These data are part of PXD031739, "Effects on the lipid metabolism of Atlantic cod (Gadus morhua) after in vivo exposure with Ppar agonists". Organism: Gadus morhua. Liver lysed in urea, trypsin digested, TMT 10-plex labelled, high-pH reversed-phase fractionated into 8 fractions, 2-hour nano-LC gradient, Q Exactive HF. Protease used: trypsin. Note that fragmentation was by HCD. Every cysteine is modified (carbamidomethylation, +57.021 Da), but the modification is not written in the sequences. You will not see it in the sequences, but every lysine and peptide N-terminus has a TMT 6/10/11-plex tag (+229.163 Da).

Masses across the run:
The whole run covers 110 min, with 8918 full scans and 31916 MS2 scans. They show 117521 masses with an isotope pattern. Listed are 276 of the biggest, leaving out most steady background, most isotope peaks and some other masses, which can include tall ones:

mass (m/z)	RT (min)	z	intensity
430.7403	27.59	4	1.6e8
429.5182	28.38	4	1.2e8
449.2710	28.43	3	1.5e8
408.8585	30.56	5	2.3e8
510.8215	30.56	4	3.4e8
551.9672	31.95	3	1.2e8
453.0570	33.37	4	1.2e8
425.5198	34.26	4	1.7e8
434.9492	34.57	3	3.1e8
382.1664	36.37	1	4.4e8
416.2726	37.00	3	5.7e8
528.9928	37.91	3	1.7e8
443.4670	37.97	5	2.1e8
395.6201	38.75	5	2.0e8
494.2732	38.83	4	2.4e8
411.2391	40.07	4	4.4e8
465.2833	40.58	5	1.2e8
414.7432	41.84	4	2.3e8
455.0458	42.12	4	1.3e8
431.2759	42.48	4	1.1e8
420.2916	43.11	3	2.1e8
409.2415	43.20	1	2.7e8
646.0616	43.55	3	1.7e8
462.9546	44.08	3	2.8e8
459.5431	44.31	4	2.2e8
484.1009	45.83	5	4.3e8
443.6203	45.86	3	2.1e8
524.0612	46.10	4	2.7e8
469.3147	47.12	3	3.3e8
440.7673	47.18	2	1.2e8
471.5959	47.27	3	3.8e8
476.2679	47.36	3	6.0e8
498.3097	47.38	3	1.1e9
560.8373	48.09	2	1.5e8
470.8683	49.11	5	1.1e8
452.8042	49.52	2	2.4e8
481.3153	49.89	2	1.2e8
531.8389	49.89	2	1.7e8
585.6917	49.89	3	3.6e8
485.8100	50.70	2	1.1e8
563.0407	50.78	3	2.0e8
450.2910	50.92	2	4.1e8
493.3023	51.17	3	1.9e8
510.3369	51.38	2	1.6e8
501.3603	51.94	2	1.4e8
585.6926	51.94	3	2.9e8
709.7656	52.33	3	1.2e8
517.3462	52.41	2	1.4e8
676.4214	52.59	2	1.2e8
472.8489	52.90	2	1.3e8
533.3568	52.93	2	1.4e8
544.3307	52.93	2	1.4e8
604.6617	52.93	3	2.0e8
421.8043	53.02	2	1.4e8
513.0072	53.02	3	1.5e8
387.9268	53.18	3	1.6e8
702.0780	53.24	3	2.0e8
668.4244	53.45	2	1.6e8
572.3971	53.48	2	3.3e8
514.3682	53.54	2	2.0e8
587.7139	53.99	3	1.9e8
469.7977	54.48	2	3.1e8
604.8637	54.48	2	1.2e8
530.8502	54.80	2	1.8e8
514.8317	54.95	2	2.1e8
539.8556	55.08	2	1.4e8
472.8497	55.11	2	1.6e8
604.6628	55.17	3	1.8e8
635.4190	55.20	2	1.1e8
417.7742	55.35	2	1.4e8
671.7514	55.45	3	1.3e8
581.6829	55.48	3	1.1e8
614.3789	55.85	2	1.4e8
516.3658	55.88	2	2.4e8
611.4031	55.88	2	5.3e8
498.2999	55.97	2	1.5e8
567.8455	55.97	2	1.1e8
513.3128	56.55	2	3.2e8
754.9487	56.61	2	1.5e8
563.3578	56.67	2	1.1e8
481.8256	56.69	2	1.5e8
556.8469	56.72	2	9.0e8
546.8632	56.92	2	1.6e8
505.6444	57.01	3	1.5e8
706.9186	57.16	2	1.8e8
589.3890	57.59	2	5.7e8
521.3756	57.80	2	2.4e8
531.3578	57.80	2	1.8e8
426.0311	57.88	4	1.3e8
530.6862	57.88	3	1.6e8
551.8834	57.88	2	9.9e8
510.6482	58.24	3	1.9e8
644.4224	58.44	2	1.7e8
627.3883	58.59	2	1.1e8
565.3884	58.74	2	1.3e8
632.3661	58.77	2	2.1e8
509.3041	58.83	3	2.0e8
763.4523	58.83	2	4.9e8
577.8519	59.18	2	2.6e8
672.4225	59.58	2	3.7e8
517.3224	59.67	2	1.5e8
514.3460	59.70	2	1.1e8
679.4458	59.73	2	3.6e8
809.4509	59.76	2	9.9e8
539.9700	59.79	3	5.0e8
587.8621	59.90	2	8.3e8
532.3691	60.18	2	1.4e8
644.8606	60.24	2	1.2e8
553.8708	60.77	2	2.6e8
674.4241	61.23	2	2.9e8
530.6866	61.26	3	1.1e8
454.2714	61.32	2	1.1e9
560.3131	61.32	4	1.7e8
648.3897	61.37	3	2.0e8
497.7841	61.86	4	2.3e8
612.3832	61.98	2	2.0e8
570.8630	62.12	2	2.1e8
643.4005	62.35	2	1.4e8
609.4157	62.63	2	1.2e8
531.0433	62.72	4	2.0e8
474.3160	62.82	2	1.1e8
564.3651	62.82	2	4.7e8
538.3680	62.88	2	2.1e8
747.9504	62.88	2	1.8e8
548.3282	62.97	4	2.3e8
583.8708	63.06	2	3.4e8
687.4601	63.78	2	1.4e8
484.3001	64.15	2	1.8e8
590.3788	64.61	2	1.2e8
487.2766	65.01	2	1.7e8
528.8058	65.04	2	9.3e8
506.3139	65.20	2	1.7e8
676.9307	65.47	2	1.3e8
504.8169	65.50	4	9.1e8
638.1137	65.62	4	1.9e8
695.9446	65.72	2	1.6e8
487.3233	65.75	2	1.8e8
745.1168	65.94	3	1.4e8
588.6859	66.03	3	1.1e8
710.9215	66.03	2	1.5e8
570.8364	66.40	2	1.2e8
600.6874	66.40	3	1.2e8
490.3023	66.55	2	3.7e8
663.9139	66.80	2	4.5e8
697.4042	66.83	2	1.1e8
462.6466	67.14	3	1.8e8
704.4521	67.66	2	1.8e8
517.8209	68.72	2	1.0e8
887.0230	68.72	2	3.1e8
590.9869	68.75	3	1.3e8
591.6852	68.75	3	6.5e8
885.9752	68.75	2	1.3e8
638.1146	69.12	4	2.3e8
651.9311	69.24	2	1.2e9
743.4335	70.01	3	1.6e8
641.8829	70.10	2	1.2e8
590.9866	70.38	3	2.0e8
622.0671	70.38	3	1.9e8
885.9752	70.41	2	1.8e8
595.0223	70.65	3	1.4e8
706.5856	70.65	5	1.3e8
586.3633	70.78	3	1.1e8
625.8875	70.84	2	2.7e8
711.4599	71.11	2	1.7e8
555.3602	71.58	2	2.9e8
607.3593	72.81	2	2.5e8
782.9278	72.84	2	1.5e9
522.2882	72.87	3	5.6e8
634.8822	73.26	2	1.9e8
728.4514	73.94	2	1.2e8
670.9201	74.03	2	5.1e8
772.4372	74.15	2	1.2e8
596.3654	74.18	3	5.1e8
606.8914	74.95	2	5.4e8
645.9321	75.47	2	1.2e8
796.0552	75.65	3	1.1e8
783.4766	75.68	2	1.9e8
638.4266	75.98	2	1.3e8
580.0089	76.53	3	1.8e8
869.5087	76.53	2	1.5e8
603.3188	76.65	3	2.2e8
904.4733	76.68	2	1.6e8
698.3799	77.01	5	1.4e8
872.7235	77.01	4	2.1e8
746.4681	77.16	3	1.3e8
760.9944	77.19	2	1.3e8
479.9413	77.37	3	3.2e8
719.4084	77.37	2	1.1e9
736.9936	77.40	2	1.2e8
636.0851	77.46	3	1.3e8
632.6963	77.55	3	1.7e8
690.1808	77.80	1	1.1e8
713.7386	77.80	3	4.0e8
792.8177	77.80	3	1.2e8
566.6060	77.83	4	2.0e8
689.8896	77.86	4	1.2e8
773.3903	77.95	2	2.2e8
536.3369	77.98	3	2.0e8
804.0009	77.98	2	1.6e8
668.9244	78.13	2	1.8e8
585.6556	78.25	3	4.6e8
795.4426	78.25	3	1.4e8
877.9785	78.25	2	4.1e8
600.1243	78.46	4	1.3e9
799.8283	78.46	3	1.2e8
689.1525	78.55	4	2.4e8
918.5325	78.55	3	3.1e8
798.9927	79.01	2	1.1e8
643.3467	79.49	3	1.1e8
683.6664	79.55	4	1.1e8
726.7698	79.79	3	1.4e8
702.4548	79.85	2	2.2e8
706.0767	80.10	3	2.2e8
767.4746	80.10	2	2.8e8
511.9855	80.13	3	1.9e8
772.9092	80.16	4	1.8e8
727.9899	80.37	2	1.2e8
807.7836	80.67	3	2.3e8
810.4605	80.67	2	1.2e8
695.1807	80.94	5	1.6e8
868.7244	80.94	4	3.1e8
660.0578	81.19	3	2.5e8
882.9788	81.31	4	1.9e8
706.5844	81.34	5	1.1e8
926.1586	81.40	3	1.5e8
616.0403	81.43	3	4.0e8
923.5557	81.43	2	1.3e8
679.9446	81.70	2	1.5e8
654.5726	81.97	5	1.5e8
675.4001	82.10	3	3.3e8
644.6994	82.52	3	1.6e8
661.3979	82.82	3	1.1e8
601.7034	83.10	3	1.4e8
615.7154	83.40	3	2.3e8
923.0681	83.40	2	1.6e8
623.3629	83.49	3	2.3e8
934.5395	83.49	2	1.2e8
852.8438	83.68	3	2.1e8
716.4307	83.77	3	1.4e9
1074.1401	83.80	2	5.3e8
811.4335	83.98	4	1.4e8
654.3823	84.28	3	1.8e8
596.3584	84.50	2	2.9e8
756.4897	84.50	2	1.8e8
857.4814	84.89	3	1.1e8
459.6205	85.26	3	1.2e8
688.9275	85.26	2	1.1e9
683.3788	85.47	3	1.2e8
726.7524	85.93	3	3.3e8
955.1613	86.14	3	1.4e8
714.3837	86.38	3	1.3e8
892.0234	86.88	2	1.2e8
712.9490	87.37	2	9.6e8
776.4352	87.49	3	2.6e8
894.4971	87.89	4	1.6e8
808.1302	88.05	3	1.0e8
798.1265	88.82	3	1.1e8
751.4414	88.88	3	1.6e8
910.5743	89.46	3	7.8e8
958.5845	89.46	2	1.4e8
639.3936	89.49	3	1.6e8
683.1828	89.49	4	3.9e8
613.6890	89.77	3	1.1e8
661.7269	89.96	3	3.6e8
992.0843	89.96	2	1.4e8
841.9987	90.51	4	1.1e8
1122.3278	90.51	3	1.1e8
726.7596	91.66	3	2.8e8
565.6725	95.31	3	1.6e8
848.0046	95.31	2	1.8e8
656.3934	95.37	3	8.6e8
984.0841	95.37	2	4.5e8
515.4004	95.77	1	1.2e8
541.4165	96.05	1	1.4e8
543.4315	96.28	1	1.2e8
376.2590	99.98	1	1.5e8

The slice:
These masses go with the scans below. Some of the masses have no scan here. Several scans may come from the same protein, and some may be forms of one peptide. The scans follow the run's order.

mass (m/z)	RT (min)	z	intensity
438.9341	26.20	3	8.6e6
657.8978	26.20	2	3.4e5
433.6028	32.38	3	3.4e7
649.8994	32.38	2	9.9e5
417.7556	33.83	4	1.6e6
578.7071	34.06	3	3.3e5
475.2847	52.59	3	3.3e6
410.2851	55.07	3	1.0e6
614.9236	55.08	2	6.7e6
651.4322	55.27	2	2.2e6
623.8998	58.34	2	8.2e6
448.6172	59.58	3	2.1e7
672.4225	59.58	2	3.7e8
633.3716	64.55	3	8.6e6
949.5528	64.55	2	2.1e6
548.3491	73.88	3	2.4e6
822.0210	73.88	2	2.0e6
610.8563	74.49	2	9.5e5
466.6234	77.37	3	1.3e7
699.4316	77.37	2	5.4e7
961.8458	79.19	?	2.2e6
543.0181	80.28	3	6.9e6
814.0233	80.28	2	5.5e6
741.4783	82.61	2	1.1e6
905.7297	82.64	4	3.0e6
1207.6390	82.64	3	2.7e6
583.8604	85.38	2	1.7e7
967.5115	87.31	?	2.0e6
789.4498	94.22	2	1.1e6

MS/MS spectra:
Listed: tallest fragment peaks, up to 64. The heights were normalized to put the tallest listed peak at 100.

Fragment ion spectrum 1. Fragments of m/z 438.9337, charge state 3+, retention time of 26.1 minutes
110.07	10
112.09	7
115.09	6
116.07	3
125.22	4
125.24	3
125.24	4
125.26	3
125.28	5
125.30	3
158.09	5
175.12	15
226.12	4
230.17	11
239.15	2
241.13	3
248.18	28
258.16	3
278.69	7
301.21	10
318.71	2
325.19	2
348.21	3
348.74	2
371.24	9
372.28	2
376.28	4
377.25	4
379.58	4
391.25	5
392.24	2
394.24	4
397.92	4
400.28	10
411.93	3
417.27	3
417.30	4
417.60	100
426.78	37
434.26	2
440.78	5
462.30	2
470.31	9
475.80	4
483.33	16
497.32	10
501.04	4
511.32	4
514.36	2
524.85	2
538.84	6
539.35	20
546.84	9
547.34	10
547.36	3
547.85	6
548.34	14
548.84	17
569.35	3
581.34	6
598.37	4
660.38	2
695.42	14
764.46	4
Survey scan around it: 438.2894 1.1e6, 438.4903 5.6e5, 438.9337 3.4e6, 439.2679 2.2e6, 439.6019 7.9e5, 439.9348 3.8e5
What it could be:
- AVRPQVLM(+15.99)R, 0.99
Peaks accounted for:
417.60  parent-64^3
539.35  b3-17
175.12  y1
695.42  y6-64
230.17  intact tag
400.28  b2
497.32  b7^2
301.21  b1
371.24  y3-64
470.31  y4-64
278.69  b3^2
112.09  imm R-17
391.25  b5^2
158.09  y1-17
440.78  b6^2
598.37  y5-64
764.46  b5-17
258.16  y2-64
372.28  a2
318.71  b4-17^2

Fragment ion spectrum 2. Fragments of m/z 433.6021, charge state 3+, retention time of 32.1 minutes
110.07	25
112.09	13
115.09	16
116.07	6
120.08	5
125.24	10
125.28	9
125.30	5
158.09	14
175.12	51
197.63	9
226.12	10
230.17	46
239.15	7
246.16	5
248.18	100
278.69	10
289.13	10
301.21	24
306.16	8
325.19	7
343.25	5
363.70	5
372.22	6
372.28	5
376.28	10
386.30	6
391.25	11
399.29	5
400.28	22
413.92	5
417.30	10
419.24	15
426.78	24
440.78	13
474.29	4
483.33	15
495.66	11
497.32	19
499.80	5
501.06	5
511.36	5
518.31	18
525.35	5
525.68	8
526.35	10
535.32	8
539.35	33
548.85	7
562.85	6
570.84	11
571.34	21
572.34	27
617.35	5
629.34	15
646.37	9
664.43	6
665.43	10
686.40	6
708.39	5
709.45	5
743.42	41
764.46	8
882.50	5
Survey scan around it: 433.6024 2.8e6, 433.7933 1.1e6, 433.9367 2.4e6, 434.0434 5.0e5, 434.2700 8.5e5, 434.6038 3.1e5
Compared with scan 1, this peptide measures about 15.99 Da lighter. Recurring here: scan 1's b1, b2, b3^2, b5^2, b6^2, b7^2 and y1.
What it could be:
- AVRPQVLMR, 0.99
Peaks accounted for:
175.12  y1
230.17  intact tag
743.42  y6
539.35  b3-17
301.21  b1
400.28  b2
497.32  b7^2
518.31  y4
629.34  y5-17
419.24  y3
158.09  y1-17
440.78  b6^2
112.09  imm R-17
391.25  b5^2
278.69  b3^2
289.13  y2-17
226.12  int. PQ
646.37  y5
306.16  y2
764.46  b5-17
325.19  int. PQV
372.22  y6^2
562.85  b8^2
882.50  y7-17
363.70  y6-17^2
372.28  a2
499.80  y8^2

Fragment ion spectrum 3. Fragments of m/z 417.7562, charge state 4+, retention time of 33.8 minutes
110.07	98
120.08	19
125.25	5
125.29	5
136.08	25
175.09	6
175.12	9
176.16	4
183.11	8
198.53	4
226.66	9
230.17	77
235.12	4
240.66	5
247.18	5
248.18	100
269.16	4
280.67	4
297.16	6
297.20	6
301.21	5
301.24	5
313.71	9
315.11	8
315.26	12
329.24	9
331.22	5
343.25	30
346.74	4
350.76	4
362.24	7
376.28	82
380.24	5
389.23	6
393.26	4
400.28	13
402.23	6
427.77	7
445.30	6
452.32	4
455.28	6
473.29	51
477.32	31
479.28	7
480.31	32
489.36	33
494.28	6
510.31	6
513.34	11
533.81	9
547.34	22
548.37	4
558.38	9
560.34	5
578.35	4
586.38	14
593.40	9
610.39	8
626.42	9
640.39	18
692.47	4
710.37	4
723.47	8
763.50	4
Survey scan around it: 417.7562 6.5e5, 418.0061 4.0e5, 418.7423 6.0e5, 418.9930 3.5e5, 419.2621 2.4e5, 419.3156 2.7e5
What it could be:
- IHLVAQHYTK, 0.99
Peaks accounted for:
110.07  imm H
376.28  y1
230.17  intact tag
480.31  b2
477.32  y2
343.25  b1
136.08  imm Y
640.39  y3
315.26  a1
593.40  b3
389.23  y4^2
297.20  b3^2
240.66  b2^2
692.47  b4
763.50  b5
452.32  a2
346.74  b4^2

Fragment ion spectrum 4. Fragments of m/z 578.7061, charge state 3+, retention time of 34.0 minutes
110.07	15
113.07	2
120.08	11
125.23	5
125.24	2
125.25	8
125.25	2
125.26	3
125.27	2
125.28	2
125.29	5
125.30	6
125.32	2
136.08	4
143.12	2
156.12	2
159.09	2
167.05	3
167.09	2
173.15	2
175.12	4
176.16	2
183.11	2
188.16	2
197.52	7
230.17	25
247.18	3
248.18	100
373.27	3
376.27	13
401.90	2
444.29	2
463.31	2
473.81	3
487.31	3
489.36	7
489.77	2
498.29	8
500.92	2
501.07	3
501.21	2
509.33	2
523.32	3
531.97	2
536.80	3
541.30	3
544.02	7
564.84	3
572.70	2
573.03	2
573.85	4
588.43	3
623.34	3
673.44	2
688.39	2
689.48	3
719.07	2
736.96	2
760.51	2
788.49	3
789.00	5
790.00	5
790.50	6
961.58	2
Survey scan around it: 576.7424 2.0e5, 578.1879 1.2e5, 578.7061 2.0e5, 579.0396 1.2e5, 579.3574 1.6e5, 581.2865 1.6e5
What it could be:
- KSVNSATVIK, 0.90
Peaks accounted for:
230.17  intact tag
376.27  y1
489.36  y2
573.85  b7^2
689.48  y4
523.32  b6^2
588.43  y3
564.84  b7-18^2
444.29  b4^2
961.58  y7
573.03  parent-17^3
760.51  y5
572.70  parent-18^3

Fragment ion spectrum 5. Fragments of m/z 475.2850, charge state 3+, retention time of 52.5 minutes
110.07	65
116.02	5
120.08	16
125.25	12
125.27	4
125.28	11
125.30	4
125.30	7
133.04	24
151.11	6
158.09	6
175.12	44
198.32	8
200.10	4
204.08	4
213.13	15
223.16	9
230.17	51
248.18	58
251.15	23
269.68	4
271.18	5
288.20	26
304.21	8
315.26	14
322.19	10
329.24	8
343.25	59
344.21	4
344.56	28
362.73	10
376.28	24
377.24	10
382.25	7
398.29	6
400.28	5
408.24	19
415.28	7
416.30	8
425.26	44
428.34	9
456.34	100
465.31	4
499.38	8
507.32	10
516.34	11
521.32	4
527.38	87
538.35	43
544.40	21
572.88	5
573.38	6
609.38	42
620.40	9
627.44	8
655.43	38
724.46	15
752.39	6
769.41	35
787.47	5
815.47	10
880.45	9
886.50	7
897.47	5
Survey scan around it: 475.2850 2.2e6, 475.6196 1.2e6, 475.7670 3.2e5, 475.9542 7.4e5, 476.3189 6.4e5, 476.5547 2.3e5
What it could be:
- LLAQCALHLR, 0.99
Peaks accounted for:
456.34  b2
527.38  b3
110.07  imm H
343.25  b1
230.17  intact tag
425.26  y3
175.12  y1
538.35  y4
609.38  y5
655.43  b4
769.41  y6
288.20  y2
133.04  imm C(cam)
251.15  int. LH
408.24  y3-17
213.13  y3^2
315.26  a1
815.47  b5
322.19  int. ALH
880.45  y7-17
428.34  a2
223.16  int. LH-28
499.38  a3
627.44  a4
886.50  b6
158.09  y1-17
752.39  y6-17
271.18  y2-17
787.47  a5
897.47  y7
200.10  int. AQ
521.32  y4-17
269.68  y4^2

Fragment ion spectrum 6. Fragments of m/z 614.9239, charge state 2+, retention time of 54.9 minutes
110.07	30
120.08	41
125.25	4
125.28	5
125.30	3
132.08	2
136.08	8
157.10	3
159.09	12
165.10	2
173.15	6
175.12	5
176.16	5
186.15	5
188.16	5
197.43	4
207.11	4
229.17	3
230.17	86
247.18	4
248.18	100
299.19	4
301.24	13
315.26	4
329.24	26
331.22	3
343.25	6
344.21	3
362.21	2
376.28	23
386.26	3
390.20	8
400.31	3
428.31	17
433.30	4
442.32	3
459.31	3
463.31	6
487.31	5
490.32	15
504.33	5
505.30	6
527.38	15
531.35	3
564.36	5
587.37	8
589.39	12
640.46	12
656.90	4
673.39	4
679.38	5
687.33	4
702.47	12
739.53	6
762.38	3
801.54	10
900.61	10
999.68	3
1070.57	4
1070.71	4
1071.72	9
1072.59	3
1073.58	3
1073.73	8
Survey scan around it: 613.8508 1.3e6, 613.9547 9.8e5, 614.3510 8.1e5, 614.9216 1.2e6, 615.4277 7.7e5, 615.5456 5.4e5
What it could be:
- VVVLVNK, 0.99
Peaks accounted for:
230.17  intact tag
329.24  b1
376.28  y1
428.31  b2
527.38  b3
490.32  y2
301.24  a1
640.46  b4
702.47  y4
589.39  y3
900.61  y6
801.54  y5
739.53  b5
400.31  a2

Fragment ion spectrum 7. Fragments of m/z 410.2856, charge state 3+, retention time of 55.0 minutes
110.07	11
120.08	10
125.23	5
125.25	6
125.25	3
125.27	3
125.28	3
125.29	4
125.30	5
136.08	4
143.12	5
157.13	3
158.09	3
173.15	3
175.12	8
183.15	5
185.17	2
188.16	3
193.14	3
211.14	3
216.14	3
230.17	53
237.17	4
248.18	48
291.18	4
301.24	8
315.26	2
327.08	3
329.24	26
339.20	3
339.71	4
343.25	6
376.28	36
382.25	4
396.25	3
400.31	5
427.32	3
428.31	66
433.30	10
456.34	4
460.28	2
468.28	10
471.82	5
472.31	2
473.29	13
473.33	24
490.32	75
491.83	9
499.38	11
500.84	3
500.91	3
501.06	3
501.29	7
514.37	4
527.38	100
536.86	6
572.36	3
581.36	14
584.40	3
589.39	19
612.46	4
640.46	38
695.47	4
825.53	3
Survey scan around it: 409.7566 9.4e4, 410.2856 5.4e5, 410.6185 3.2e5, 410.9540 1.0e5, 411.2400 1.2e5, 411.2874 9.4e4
Same neutral mass as scan 6, in a different charge state and at about the same time. Recurring here: scan 6's b1, b2, b3, b4, y1, y2 and y3.
What it could be:
- VVVLVNK, 0.99
Peaks accounted for:
527.38  b3
490.32  y2
428.31  b2
230.17  intact tag
640.46  b4
376.28  y1
329.24  b1
589.39  y3
473.29  y2-17
499.38  a3
301.24  a1
400.31  a2
612.46  a4
572.36  y3-17
472.31  y2-18

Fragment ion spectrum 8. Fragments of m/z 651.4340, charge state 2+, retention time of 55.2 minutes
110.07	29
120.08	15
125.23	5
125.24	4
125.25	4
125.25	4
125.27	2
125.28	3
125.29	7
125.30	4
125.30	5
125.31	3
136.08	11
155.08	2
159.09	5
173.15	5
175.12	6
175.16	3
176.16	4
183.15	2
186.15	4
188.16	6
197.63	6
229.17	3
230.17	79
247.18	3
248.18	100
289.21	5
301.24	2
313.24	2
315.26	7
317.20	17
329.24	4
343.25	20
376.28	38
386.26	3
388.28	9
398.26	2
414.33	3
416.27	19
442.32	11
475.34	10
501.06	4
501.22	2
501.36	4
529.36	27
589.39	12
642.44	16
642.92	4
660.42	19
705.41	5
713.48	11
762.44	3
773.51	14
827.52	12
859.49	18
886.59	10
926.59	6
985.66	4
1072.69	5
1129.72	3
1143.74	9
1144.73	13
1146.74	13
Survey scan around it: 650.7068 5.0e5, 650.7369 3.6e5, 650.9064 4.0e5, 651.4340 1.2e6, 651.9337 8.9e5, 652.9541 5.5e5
What it could be:
- SVLLANVK, 0.99
Peaks accounted for:
230.17  intact tag
376.28  y1
529.36  b3
660.42  y4
416.27  b2
317.20  b1
642.44  b4
773.51  y5
827.52  b6
589.39  y3
713.48  b5
886.59  y6
475.34  y2
388.28  a2
926.59  b7
289.21  a1
642.92  parent-17^2
985.66  y7
501.36  a3
398.26  b2-18

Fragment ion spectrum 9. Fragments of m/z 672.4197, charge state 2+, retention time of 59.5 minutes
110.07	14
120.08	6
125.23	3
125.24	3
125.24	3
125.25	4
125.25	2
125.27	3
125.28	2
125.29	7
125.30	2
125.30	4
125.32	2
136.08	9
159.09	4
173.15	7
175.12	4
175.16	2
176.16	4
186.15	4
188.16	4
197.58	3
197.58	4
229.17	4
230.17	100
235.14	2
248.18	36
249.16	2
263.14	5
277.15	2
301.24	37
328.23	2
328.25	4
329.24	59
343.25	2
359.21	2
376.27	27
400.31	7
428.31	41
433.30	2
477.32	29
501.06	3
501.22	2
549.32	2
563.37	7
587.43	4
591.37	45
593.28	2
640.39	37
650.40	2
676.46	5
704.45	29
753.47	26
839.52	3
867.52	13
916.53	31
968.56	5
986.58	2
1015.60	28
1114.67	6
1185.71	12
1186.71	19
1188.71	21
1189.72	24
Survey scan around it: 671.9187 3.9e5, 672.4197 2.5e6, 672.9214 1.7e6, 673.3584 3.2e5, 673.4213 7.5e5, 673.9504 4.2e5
What it could be:
- VVYLYTK, 0.99
Peaks accounted for:
230.17  intact tag
329.24  b1
591.37  b3
428.31  b2
640.39  y3
301.24  a1
916.53  y5
704.45  b4
477.32  y2
1015.60  y6
376.27  y1
753.47  y4
867.52  b5
136.08  imm Y
400.31  a2
563.37  a3
968.56  b6
263.14  int. VY
676.46  a4
839.52  a5
235.14  int. VY-28
277.15  int. YL
249.16  int. YL-28

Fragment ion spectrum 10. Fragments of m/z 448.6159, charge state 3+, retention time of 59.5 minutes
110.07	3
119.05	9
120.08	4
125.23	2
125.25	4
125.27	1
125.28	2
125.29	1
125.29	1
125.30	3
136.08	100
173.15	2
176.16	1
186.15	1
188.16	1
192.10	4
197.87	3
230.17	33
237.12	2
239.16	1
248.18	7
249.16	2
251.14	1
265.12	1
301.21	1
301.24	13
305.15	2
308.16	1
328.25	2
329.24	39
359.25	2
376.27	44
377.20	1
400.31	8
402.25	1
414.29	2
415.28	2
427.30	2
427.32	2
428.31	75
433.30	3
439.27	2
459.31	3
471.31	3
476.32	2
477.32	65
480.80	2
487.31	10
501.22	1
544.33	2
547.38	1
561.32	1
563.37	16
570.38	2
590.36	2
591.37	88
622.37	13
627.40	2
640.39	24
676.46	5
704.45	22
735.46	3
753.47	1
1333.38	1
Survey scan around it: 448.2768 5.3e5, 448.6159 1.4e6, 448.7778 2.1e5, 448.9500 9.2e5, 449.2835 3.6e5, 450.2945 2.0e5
The same neutral mass as scan 9, at another charge and at about the same time. Recurring here: that scan's b1, b2, b3, b4, y1, y2, y3 and y4.
What it could be:
- VVYLYTK, 0.99
Peaks accounted for:
136.08  imm Y
591.37  b3
428.31  b2
477.32  y2
376.27  y1
329.24  b1
230.17  intact tag
640.39  y3
704.45  b4
563.37  a3
622.37  y3-18
301.24  a1
400.31  a2
676.46  a4
459.31  y2-18
735.46  y4-18
237.12  int. YT-28
359.25  y1-17
265.12  int. YT
753.47  y4
239.16  y2^2

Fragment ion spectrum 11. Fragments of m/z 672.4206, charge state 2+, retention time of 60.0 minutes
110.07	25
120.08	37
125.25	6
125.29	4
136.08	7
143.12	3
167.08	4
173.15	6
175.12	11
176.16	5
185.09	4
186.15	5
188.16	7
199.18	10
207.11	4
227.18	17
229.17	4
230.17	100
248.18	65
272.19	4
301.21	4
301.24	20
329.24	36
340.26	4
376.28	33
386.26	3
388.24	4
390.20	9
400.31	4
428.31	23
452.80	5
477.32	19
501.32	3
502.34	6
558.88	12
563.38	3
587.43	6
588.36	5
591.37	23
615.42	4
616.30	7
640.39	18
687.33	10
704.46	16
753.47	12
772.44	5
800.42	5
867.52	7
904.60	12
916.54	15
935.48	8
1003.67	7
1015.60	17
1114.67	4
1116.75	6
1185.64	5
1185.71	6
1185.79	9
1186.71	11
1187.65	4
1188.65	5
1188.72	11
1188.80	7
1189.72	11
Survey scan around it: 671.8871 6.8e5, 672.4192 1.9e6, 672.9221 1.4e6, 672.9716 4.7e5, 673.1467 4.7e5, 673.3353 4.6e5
Same neutral mass as scan 10, in a different charge state and at about the same time. Recurring here: scan 10's b1, b2, b3, b4, y1, y2, y3 and y4.
What it could be:
- VVYLYTK, 0.99
Peaks accounted for:
230.17  intact tag
329.24  b1
376.28  y1
428.31  b2
591.37  b3
301.24  a1
477.32  y2
640.39  y3
1015.60  y6
704.46  b4
916.54  y5
753.47  y4
136.08  imm Y
867.52  b5
400.31  a2
563.38  a3

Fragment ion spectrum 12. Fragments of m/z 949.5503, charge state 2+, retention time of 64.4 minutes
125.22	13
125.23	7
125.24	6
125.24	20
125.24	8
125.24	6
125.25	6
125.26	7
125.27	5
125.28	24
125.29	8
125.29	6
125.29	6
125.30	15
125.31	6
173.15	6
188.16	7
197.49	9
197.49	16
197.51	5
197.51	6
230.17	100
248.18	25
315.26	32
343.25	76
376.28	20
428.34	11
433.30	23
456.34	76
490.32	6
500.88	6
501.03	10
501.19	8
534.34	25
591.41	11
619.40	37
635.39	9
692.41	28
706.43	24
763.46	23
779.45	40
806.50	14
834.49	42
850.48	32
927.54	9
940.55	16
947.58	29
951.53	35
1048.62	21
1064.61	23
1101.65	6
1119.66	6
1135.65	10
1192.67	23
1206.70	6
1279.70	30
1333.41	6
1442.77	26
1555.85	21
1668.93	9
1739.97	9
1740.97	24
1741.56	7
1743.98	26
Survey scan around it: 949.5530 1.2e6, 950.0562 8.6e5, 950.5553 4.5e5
What it could be:
- LLYSGALTASGTTGK, 0.99
Peaks accounted for:
230.17  intact tag
343.25  b1
456.34  b2
834.49  b6
779.45  y6
619.40  b3
951.53  y8
315.26  a1
850.48  y7
1279.70  y12
947.58  b7
692.41  y5
1442.77  y13
534.34  y3
706.43  b4
763.46  b5
433.30  y2
1064.61  y9
1192.67  y11
1048.62  b8
1555.85  y14
376.28  y1
940.55  parent-18^2
806.50  a6
591.41  a3
428.34  a2
1135.65  y10
635.39  y4
1101.65  b9-18
1206.70  b10
1119.66  b9

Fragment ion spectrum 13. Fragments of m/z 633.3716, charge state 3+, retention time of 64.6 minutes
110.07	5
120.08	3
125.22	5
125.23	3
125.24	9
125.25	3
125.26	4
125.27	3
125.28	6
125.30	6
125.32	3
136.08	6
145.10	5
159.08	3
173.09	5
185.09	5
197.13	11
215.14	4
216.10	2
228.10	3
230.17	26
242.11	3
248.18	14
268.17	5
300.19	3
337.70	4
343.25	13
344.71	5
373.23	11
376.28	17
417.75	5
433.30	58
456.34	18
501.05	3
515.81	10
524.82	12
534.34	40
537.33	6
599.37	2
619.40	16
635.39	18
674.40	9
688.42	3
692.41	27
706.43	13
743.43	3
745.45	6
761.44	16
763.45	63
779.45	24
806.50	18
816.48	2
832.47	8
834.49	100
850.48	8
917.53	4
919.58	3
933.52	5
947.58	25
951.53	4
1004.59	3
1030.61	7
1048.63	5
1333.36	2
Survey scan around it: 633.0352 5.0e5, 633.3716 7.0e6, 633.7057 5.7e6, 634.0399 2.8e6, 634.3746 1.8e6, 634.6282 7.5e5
Same neutral mass as scan 12, at another charge and at about the same time. Recurring here: scan 12's y1, y2, y3, y4, y5, y6, y7 and y8.
What it could be:
- LLYSGALTASGTTGK, 0.99
Peaks accounted for:
834.49  b6
763.45  b5
433.30  y2
534.34  y3
692.41  y5
230.17  intact tag
947.58  b7
779.45  y6
456.34  b2
635.39  y4
806.50  a6
376.28  y1
619.40  b3
761.44  y6-18
343.25  b1
706.43  b4
197.13  int. LT-18
674.40  y5-18
832.47  y7-18
850.48  y7
1030.61  b8-18
745.45  b5-18
136.08  imm Y
145.10  int. TA-28
933.52  y8-18
1048.63  b8
173.09  int. TA
951.53  y8
215.14  int. LT
337.70  y5-18^2
688.42  b4-18
159.08  int. AS
919.58  a7
816.48  b6-18
216.10  int. SGA

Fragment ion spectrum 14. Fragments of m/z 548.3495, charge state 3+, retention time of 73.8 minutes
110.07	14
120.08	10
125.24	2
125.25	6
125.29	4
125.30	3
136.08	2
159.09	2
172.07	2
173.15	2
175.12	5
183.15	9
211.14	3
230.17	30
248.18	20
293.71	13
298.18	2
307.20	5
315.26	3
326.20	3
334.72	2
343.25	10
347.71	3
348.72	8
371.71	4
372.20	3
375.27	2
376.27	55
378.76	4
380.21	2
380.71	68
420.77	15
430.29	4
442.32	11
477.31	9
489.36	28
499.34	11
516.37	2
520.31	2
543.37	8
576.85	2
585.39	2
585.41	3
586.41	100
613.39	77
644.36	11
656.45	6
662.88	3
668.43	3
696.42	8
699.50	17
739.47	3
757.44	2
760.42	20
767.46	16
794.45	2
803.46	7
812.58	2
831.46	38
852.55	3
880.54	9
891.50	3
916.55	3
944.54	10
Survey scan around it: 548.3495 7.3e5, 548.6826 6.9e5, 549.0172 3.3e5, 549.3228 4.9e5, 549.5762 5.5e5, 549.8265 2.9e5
What it could be:
- LVGNM(+15.99)ALLPLK, 0.99
Peaks accounted for:
586.41  y3
613.39  b4
376.27  y1
831.46  b6
230.17  intact tag
489.36  y2
760.42  b5
699.50  y4
767.46  b6-64
293.71  y3^2
442.32  b2
499.34  b3
343.25  b1
944.54  b7
183.15  int. LP-28
880.54  b7-64
696.42  b5-64
803.46  a6
315.26  a1
916.55  a7
211.14  int. LP
812.58  y5
172.07  int. GN
585.39  a4
Probably co-isolated: VTLLVPGGPPTPLR/3 at m/z 549.35, with y1 175.12, b2 430.29, b3 543.37, b4 656.45, y8 794.45, y9 891.50

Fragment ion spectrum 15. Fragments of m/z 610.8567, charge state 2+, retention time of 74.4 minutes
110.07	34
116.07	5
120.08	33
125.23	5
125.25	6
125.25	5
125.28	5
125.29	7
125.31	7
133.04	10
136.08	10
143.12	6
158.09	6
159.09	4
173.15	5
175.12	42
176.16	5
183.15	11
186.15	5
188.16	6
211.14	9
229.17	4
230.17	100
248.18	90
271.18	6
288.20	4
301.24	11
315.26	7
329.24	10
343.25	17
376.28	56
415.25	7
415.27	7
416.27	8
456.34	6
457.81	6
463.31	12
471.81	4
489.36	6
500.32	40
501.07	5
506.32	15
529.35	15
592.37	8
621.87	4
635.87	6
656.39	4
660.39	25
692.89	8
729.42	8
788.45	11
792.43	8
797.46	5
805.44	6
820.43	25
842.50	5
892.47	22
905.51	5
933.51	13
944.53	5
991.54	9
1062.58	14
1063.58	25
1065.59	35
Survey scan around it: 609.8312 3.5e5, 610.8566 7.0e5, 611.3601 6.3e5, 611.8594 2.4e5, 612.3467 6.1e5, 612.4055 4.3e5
What it could be:
- VSIMCLIR, 0.99
Peaks accounted for:
230.17  intact tag
175.12  y1
660.39  b4
820.43  b5
892.47  y7
529.35  b3
933.51  b6
301.24  a1
329.24  b1
133.04  imm C(cam)
792.43  a5
416.27  b2
158.09  y1-17
271.18  y2-17
805.44  y6
905.51  a6
288.20  y2

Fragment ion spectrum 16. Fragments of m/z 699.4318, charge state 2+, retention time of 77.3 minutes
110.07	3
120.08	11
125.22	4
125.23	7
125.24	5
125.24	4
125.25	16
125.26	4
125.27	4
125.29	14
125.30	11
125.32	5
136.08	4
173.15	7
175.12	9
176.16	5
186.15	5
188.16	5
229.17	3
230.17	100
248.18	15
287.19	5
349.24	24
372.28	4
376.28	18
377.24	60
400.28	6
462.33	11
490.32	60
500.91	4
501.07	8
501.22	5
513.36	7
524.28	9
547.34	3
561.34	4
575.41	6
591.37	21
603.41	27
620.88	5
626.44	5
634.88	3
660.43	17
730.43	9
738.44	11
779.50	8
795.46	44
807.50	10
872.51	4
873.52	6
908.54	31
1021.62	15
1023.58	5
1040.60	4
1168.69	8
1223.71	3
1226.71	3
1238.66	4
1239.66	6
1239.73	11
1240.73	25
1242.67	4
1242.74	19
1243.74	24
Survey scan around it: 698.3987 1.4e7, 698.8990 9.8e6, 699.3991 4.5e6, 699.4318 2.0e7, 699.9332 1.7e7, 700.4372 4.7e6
What it could be:
- FLLGFTNK, 0.99
Peaks accounted for:
230.17  intact tag
490.32  b2
377.24  b1
795.46  y5
908.54  b6
603.41  b3
349.24  a1
591.37  y3
376.28  y1
660.43  b4
1021.62  y7
738.44  y4
120.08  imm F
462.33  a2
807.50  b5
779.50  a5
575.41  a3
Probably co-isolated: GLLLMDTTFR/2 at m/z 698.40, with y1 175.12, b2 400.28, b3 513.36, y4 524.28, b4 626.44, b6 872.51

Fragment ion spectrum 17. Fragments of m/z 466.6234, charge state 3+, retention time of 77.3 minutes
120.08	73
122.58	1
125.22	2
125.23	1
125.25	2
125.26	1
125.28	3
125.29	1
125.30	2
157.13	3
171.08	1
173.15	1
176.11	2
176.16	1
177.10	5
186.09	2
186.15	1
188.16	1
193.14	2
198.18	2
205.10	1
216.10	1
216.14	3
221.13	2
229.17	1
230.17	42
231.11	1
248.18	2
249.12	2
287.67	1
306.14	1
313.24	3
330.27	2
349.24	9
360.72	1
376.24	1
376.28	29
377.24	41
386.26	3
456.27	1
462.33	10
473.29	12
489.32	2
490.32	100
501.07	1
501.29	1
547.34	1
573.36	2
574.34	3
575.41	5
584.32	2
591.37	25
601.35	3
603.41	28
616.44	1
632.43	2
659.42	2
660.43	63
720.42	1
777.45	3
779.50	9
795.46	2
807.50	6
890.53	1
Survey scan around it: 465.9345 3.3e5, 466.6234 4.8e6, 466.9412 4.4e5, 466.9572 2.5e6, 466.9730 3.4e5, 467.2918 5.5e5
The same neutral mass as scan 16, in a different charge state and at about the same time. Shared peaks include scan 16's b1, b2, b3, b4, b5, y1, y3 and y5.
What it could be:
- FLLGFTNK, 0.99
Peaks accounted for:
490.32  b2
120.08  imm F
660.43  b4
230.17  intact tag
377.24  b1
376.28  y1
603.41  b3
591.37  y3
473.29  y2-17
462.33  a2
779.50  a5
349.24  a1
807.50  b5
177.10  int. GF-28
575.41  a3
574.34  y3-17
777.45  y5-18
573.36  y3-18
221.13  int. FT-28
249.12  int. FT
795.46  y5
632.43  a4
205.10  int. GF
306.14  int. GFT
287.67  y3-17^2
216.10  int. TN
360.72  y4-18^2
720.42  y4-18
890.53  b6-18
231.11  int. FT-18

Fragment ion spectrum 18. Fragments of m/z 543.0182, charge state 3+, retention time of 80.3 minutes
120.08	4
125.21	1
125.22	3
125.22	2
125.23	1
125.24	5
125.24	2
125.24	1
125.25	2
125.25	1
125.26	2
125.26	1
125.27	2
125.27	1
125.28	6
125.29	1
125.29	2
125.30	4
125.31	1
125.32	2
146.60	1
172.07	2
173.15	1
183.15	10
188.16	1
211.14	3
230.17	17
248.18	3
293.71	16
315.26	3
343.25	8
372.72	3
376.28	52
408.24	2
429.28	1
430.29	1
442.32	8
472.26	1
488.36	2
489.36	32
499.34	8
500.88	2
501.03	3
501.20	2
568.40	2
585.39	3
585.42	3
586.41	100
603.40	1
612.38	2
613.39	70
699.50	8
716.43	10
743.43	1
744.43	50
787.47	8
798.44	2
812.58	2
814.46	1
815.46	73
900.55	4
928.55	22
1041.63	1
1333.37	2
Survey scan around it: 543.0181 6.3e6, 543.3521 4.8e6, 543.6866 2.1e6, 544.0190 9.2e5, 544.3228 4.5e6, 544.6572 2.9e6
Compared with scan 14, the neutral mass is about 15.99 Da lighter. Shared peaks include that scan's b3, b4, y1, y2, y3, y3^2, y4 and y5. Moved by the same mass: scan 14's b5 to 744.43, b6 to 815.46, b7 to 928.55.
What it could be:
- LVGNMALLPLK, 0.99
Peaks accounted for:
586.41  y3
815.46  b6
613.39  b4
376.28  y1
744.43  b5
489.36  y2
928.55  b7
230.17  intact tag
293.71  y3^2
716.43  a5
183.15  int. LP-28
787.47  a6
442.32  b2
699.50  y4
343.25  b1
499.34  b3
900.55  a7
211.14  int. LP
315.26  a1
812.58  y5
568.40  y3-18
798.44  b6-17
172.07  int. GN
1041.63  b8

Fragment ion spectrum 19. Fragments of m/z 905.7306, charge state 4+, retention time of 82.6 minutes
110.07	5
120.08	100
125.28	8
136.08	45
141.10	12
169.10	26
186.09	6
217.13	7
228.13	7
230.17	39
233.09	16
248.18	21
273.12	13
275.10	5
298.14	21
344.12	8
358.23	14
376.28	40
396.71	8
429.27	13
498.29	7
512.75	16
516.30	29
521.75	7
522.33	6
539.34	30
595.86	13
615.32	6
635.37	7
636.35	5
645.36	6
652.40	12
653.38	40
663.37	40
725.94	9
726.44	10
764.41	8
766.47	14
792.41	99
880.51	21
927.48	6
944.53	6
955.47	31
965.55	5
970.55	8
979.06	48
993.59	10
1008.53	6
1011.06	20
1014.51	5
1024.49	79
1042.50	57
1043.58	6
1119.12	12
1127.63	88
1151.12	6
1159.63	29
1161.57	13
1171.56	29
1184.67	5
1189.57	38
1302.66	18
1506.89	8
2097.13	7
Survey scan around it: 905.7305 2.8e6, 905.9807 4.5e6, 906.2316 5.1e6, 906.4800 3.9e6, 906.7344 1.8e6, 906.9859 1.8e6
What it could be:
- QASFEYSFIPAEPM(+15.99)GGRPFGLVINLNYK, 0.99
Peaks accounted for:
120.08  imm F
792.41  b5
1127.63  y19-64^2
1024.49  b7-18
1042.50  b7
979.06  y16-64^2
136.08  imm Y
376.28  y1
653.38  y3
663.37  b4
230.17  intact tag
1189.57  b8
955.47  b6
539.34  y2
516.30  b3
1159.63  y19^2
1171.56  b8-18
169.10  int. PA
880.51  y5
298.14  int. PAE
1011.06  y16^2
1302.66  b9
766.47  y4
358.23  b1
1161.57  a8
429.27  b2
141.10  int. PA-28
993.59  y6
1506.89  y11
764.41  a5
498.29  b3-18
228.13  int. IN
635.37  y3-18
927.48  a6
1151.12  y19-17^2
645.36  b4-18
1014.51  a7
636.35  y3-17

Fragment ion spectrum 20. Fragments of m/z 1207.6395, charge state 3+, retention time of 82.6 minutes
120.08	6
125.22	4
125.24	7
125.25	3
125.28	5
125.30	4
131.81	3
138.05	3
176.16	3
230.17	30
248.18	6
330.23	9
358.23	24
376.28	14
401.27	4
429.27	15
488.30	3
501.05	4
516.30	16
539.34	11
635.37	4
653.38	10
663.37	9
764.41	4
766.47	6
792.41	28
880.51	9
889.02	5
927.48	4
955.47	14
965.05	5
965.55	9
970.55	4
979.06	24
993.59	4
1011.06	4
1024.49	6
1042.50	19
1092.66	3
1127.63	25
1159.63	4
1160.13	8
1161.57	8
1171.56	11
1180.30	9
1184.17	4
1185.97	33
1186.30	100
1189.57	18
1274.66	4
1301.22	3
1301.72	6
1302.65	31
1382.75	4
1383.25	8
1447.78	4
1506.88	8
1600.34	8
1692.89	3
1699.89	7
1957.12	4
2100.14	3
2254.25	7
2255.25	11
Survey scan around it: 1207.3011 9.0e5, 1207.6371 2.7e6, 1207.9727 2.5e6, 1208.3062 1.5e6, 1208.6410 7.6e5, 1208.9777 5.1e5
What it could be:
- QASFEYSFIPAEPM(+15.99)GGRPFGLVINLNYK with an M+1 precursor, 0.95
Peaks accounted for:
1186.30  parent-64^3 13C
1185.97  parent-64^3
1302.65  b9
230.17  intact tag
792.41  b5
1127.63  y19-64^2
979.06  y16-64^2
358.23  b1
1042.50  b7
1189.57  b8
516.30  b3
429.27  b2
376.28  y1
955.47  b6
539.34  y2
1171.56  b8-18
2255.25  y19-64 13C
653.38  y3
880.51  y5
663.37  b4
330.23  a1
1160.13  y19^2 13C
1506.88  y11
1161.57  a8
2254.25  y19-64
1024.49  b7-18
120.08  imm F
766.47  y4
889.02  y14^2
635.37  y3-18
764.41  a5
1011.06  y16^2
401.27  a2
993.59  y6
1957.12  y16-64
1274.66  a9
927.48  a6
1159.63  y19^2
1092.66  y7
488.30  a3

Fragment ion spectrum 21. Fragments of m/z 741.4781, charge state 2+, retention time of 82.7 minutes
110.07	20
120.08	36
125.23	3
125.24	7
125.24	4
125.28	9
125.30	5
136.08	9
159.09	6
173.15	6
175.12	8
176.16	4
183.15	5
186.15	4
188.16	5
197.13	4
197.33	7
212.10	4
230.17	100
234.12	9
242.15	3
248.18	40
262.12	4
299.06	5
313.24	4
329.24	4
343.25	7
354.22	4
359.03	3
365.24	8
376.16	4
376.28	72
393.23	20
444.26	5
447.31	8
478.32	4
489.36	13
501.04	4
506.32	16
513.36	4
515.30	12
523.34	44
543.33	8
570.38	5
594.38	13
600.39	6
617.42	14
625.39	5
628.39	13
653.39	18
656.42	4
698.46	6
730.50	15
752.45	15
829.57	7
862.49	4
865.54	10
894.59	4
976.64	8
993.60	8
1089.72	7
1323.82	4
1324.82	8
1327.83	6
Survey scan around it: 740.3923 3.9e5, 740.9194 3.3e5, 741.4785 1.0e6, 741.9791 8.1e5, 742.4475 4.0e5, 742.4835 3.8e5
What it could be:
- YLFVLQLK, 0.99
Peaks accounted for:
230.17  intact tag
376.28  y1
120.08  imm F
393.23  b1
653.39  b3
506.32  b2
752.45  b4
730.50  y4
617.42  y3
489.36  y2
865.54  b5
136.08  imm Y
993.60  b6
976.64  y6
365.24  a1
829.57  y5
1089.72  y7
600.39  y3-17
625.39  a3
478.32  a2

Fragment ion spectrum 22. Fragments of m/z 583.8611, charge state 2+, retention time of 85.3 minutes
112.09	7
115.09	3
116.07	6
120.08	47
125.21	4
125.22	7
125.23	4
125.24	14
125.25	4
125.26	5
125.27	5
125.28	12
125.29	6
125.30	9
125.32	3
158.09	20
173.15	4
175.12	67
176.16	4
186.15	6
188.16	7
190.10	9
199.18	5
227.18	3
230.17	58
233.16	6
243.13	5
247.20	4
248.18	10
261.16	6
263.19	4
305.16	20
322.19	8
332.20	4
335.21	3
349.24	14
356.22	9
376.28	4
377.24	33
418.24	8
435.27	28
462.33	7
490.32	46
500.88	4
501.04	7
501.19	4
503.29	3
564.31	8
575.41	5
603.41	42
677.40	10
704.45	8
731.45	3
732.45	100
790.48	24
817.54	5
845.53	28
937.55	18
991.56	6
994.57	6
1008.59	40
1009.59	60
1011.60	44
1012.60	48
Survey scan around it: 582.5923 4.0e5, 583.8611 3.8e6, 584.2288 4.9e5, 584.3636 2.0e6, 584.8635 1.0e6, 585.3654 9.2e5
What it could be:
- FLIELFR, 0.95
Peaks accounted for:
732.45  b4
175.12  y1
230.17  intact tag
120.08  imm F
490.32  b2
603.41  b3
377.24  b1
435.27  y3
845.53  b5
790.48  y6
305.16  y2-17
158.09  y1-17
349.24  a1
677.40  y5
356.22  int. LIE
564.31  y4
704.45  a4
322.19  y2
418.24  y3-17
112.09  imm R-17
462.33  a2
261.16  int. LF
233.16  int. LF-28
243.13  int. IE
817.54  a5
199.18  int. LI-28
575.41  a3
227.18  int. LI
503.29  int. IELF

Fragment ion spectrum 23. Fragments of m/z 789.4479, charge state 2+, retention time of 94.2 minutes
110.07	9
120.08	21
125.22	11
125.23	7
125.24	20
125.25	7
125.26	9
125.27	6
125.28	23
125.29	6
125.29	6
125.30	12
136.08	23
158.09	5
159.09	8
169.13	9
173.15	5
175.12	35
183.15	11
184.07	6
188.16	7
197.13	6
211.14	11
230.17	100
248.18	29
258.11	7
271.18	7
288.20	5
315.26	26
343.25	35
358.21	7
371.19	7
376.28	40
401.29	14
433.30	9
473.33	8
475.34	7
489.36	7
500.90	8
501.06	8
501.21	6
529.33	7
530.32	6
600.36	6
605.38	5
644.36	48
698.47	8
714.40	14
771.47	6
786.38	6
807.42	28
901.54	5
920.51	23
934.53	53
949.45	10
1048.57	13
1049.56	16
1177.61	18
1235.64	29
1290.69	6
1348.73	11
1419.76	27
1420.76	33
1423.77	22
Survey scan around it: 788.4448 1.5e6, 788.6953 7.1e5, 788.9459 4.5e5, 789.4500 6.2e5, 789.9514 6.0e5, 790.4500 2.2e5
What it could be:
- LWDFTDGILIR, 0.85
Peaks accounted for:
230.17  intact tag
934.53  y8
644.36  b3
343.25  b1
175.12  y1
1235.64  y10
315.26  a1
120.08  imm F
1177.61  b8
1049.56  y9
401.29  y3
159.09  imm W
529.33  b2
271.18  y2-17
1290.69  b9
158.09  y1-17
288.20  y2

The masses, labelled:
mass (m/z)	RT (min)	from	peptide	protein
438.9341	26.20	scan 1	AVRPQVLM(+15.99)R	RPL34
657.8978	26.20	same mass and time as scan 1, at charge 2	AVRPQVLM(+15.99)R	RPL34
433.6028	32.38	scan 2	AVRPQVLMR	RPL34
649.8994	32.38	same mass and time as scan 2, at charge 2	AVRPQVLMR	RPL34
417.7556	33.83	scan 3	IHLVAQHYTK	DHX58
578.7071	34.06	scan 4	KSVNSATVIK	DHX58
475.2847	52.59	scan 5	LLAQCALHLR	DHX58
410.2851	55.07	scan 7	VVVLVNK	DHX58
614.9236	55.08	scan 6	VVVLVNK	DHX58
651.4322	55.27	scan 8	SVLLANVK	DHX58
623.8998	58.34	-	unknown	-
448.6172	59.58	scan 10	VVYLYTK	RPL34
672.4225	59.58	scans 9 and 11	VVYLYTK	RPL34
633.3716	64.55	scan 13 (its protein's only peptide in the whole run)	LLYSGALTASGTTGK	PYD and CARD domain containing (A0A8C5C6Y0) (rests on one peptide)
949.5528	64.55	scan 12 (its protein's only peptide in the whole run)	LLYSGALTASGTTGK	PYD and CARD domain containing (A0A8C5C6Y0) (rests on one peptide)
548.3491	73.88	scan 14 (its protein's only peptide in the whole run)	LVGNM(+15.99)ALLPLK	Actin-related protein 2/3 complex subunit 3 (A0A8C5AHD3) (rests on one peptide)
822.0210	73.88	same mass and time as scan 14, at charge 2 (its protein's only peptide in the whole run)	LVGNM(+15.99)ALLPLK	Actin-related protein 2/3 complex subunit 3 (A0A8C5AHD3) (rests on one peptide)
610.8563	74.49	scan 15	VSIMCLIR	a variant or close relative of DHX58
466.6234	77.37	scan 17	FLLGFTNK	Translocon-associated protein subunit alpha (A0A8C5C9F7)
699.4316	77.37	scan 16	FLLGFTNK	Translocon-associated protein subunit alpha (A0A8C5C9F7)
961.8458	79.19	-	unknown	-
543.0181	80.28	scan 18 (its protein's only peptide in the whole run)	LVGNMALLPLK	Actin-related protein 2/3 complex subunit 3 (A0A8C5AHD3) (rests on one peptide)
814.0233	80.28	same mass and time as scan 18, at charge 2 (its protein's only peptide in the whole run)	LVGNMALLPLK	Actin-related protein 2/3 complex subunit 3 (A0A8C5AHD3) (rests on one peptide)
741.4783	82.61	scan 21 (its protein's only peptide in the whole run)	YLFVLQLK	EPB41L5 (rests on one peptide)
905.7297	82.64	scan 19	QASFEYSFIPAEPM(+15.99)GGRPFGLVINLNYK	Translocon-associated protein subunit alpha (A0A8C5C9F7)
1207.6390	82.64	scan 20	QASFEYSFIPAEPM(+15.99)GGRPFGLVINLNYK with an M+1 precursor	Translocon-associated protein subunit alpha (A0A8C5C9F7)
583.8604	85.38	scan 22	FLIELFR	DHX58
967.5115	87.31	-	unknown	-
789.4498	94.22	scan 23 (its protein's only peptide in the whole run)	LWDFTDGILIR	wdr75 (rests on one peptide)

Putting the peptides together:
- Scans 1, 2, 9, 10 and 11: 2 peptides of Large ribosomal subunit protein eL34 (RPL34, A0A8C5F6P1). These scans cover residues 30-36 and 58-66 of its 117 residues.
- Scans 3, 4, 5, 6, 7, 8, 15 and 22: 7 peptides of RNA helicase (DHX58, A0A8C5FRB5) or of its close relatives.
- Scans 16, 17, 19 and 20: 2 peptides of Translocon-associated protein subunit alpha (A0A8C5C9F7). These scans cover residues 136-143 and 184-211 of its 344 residues.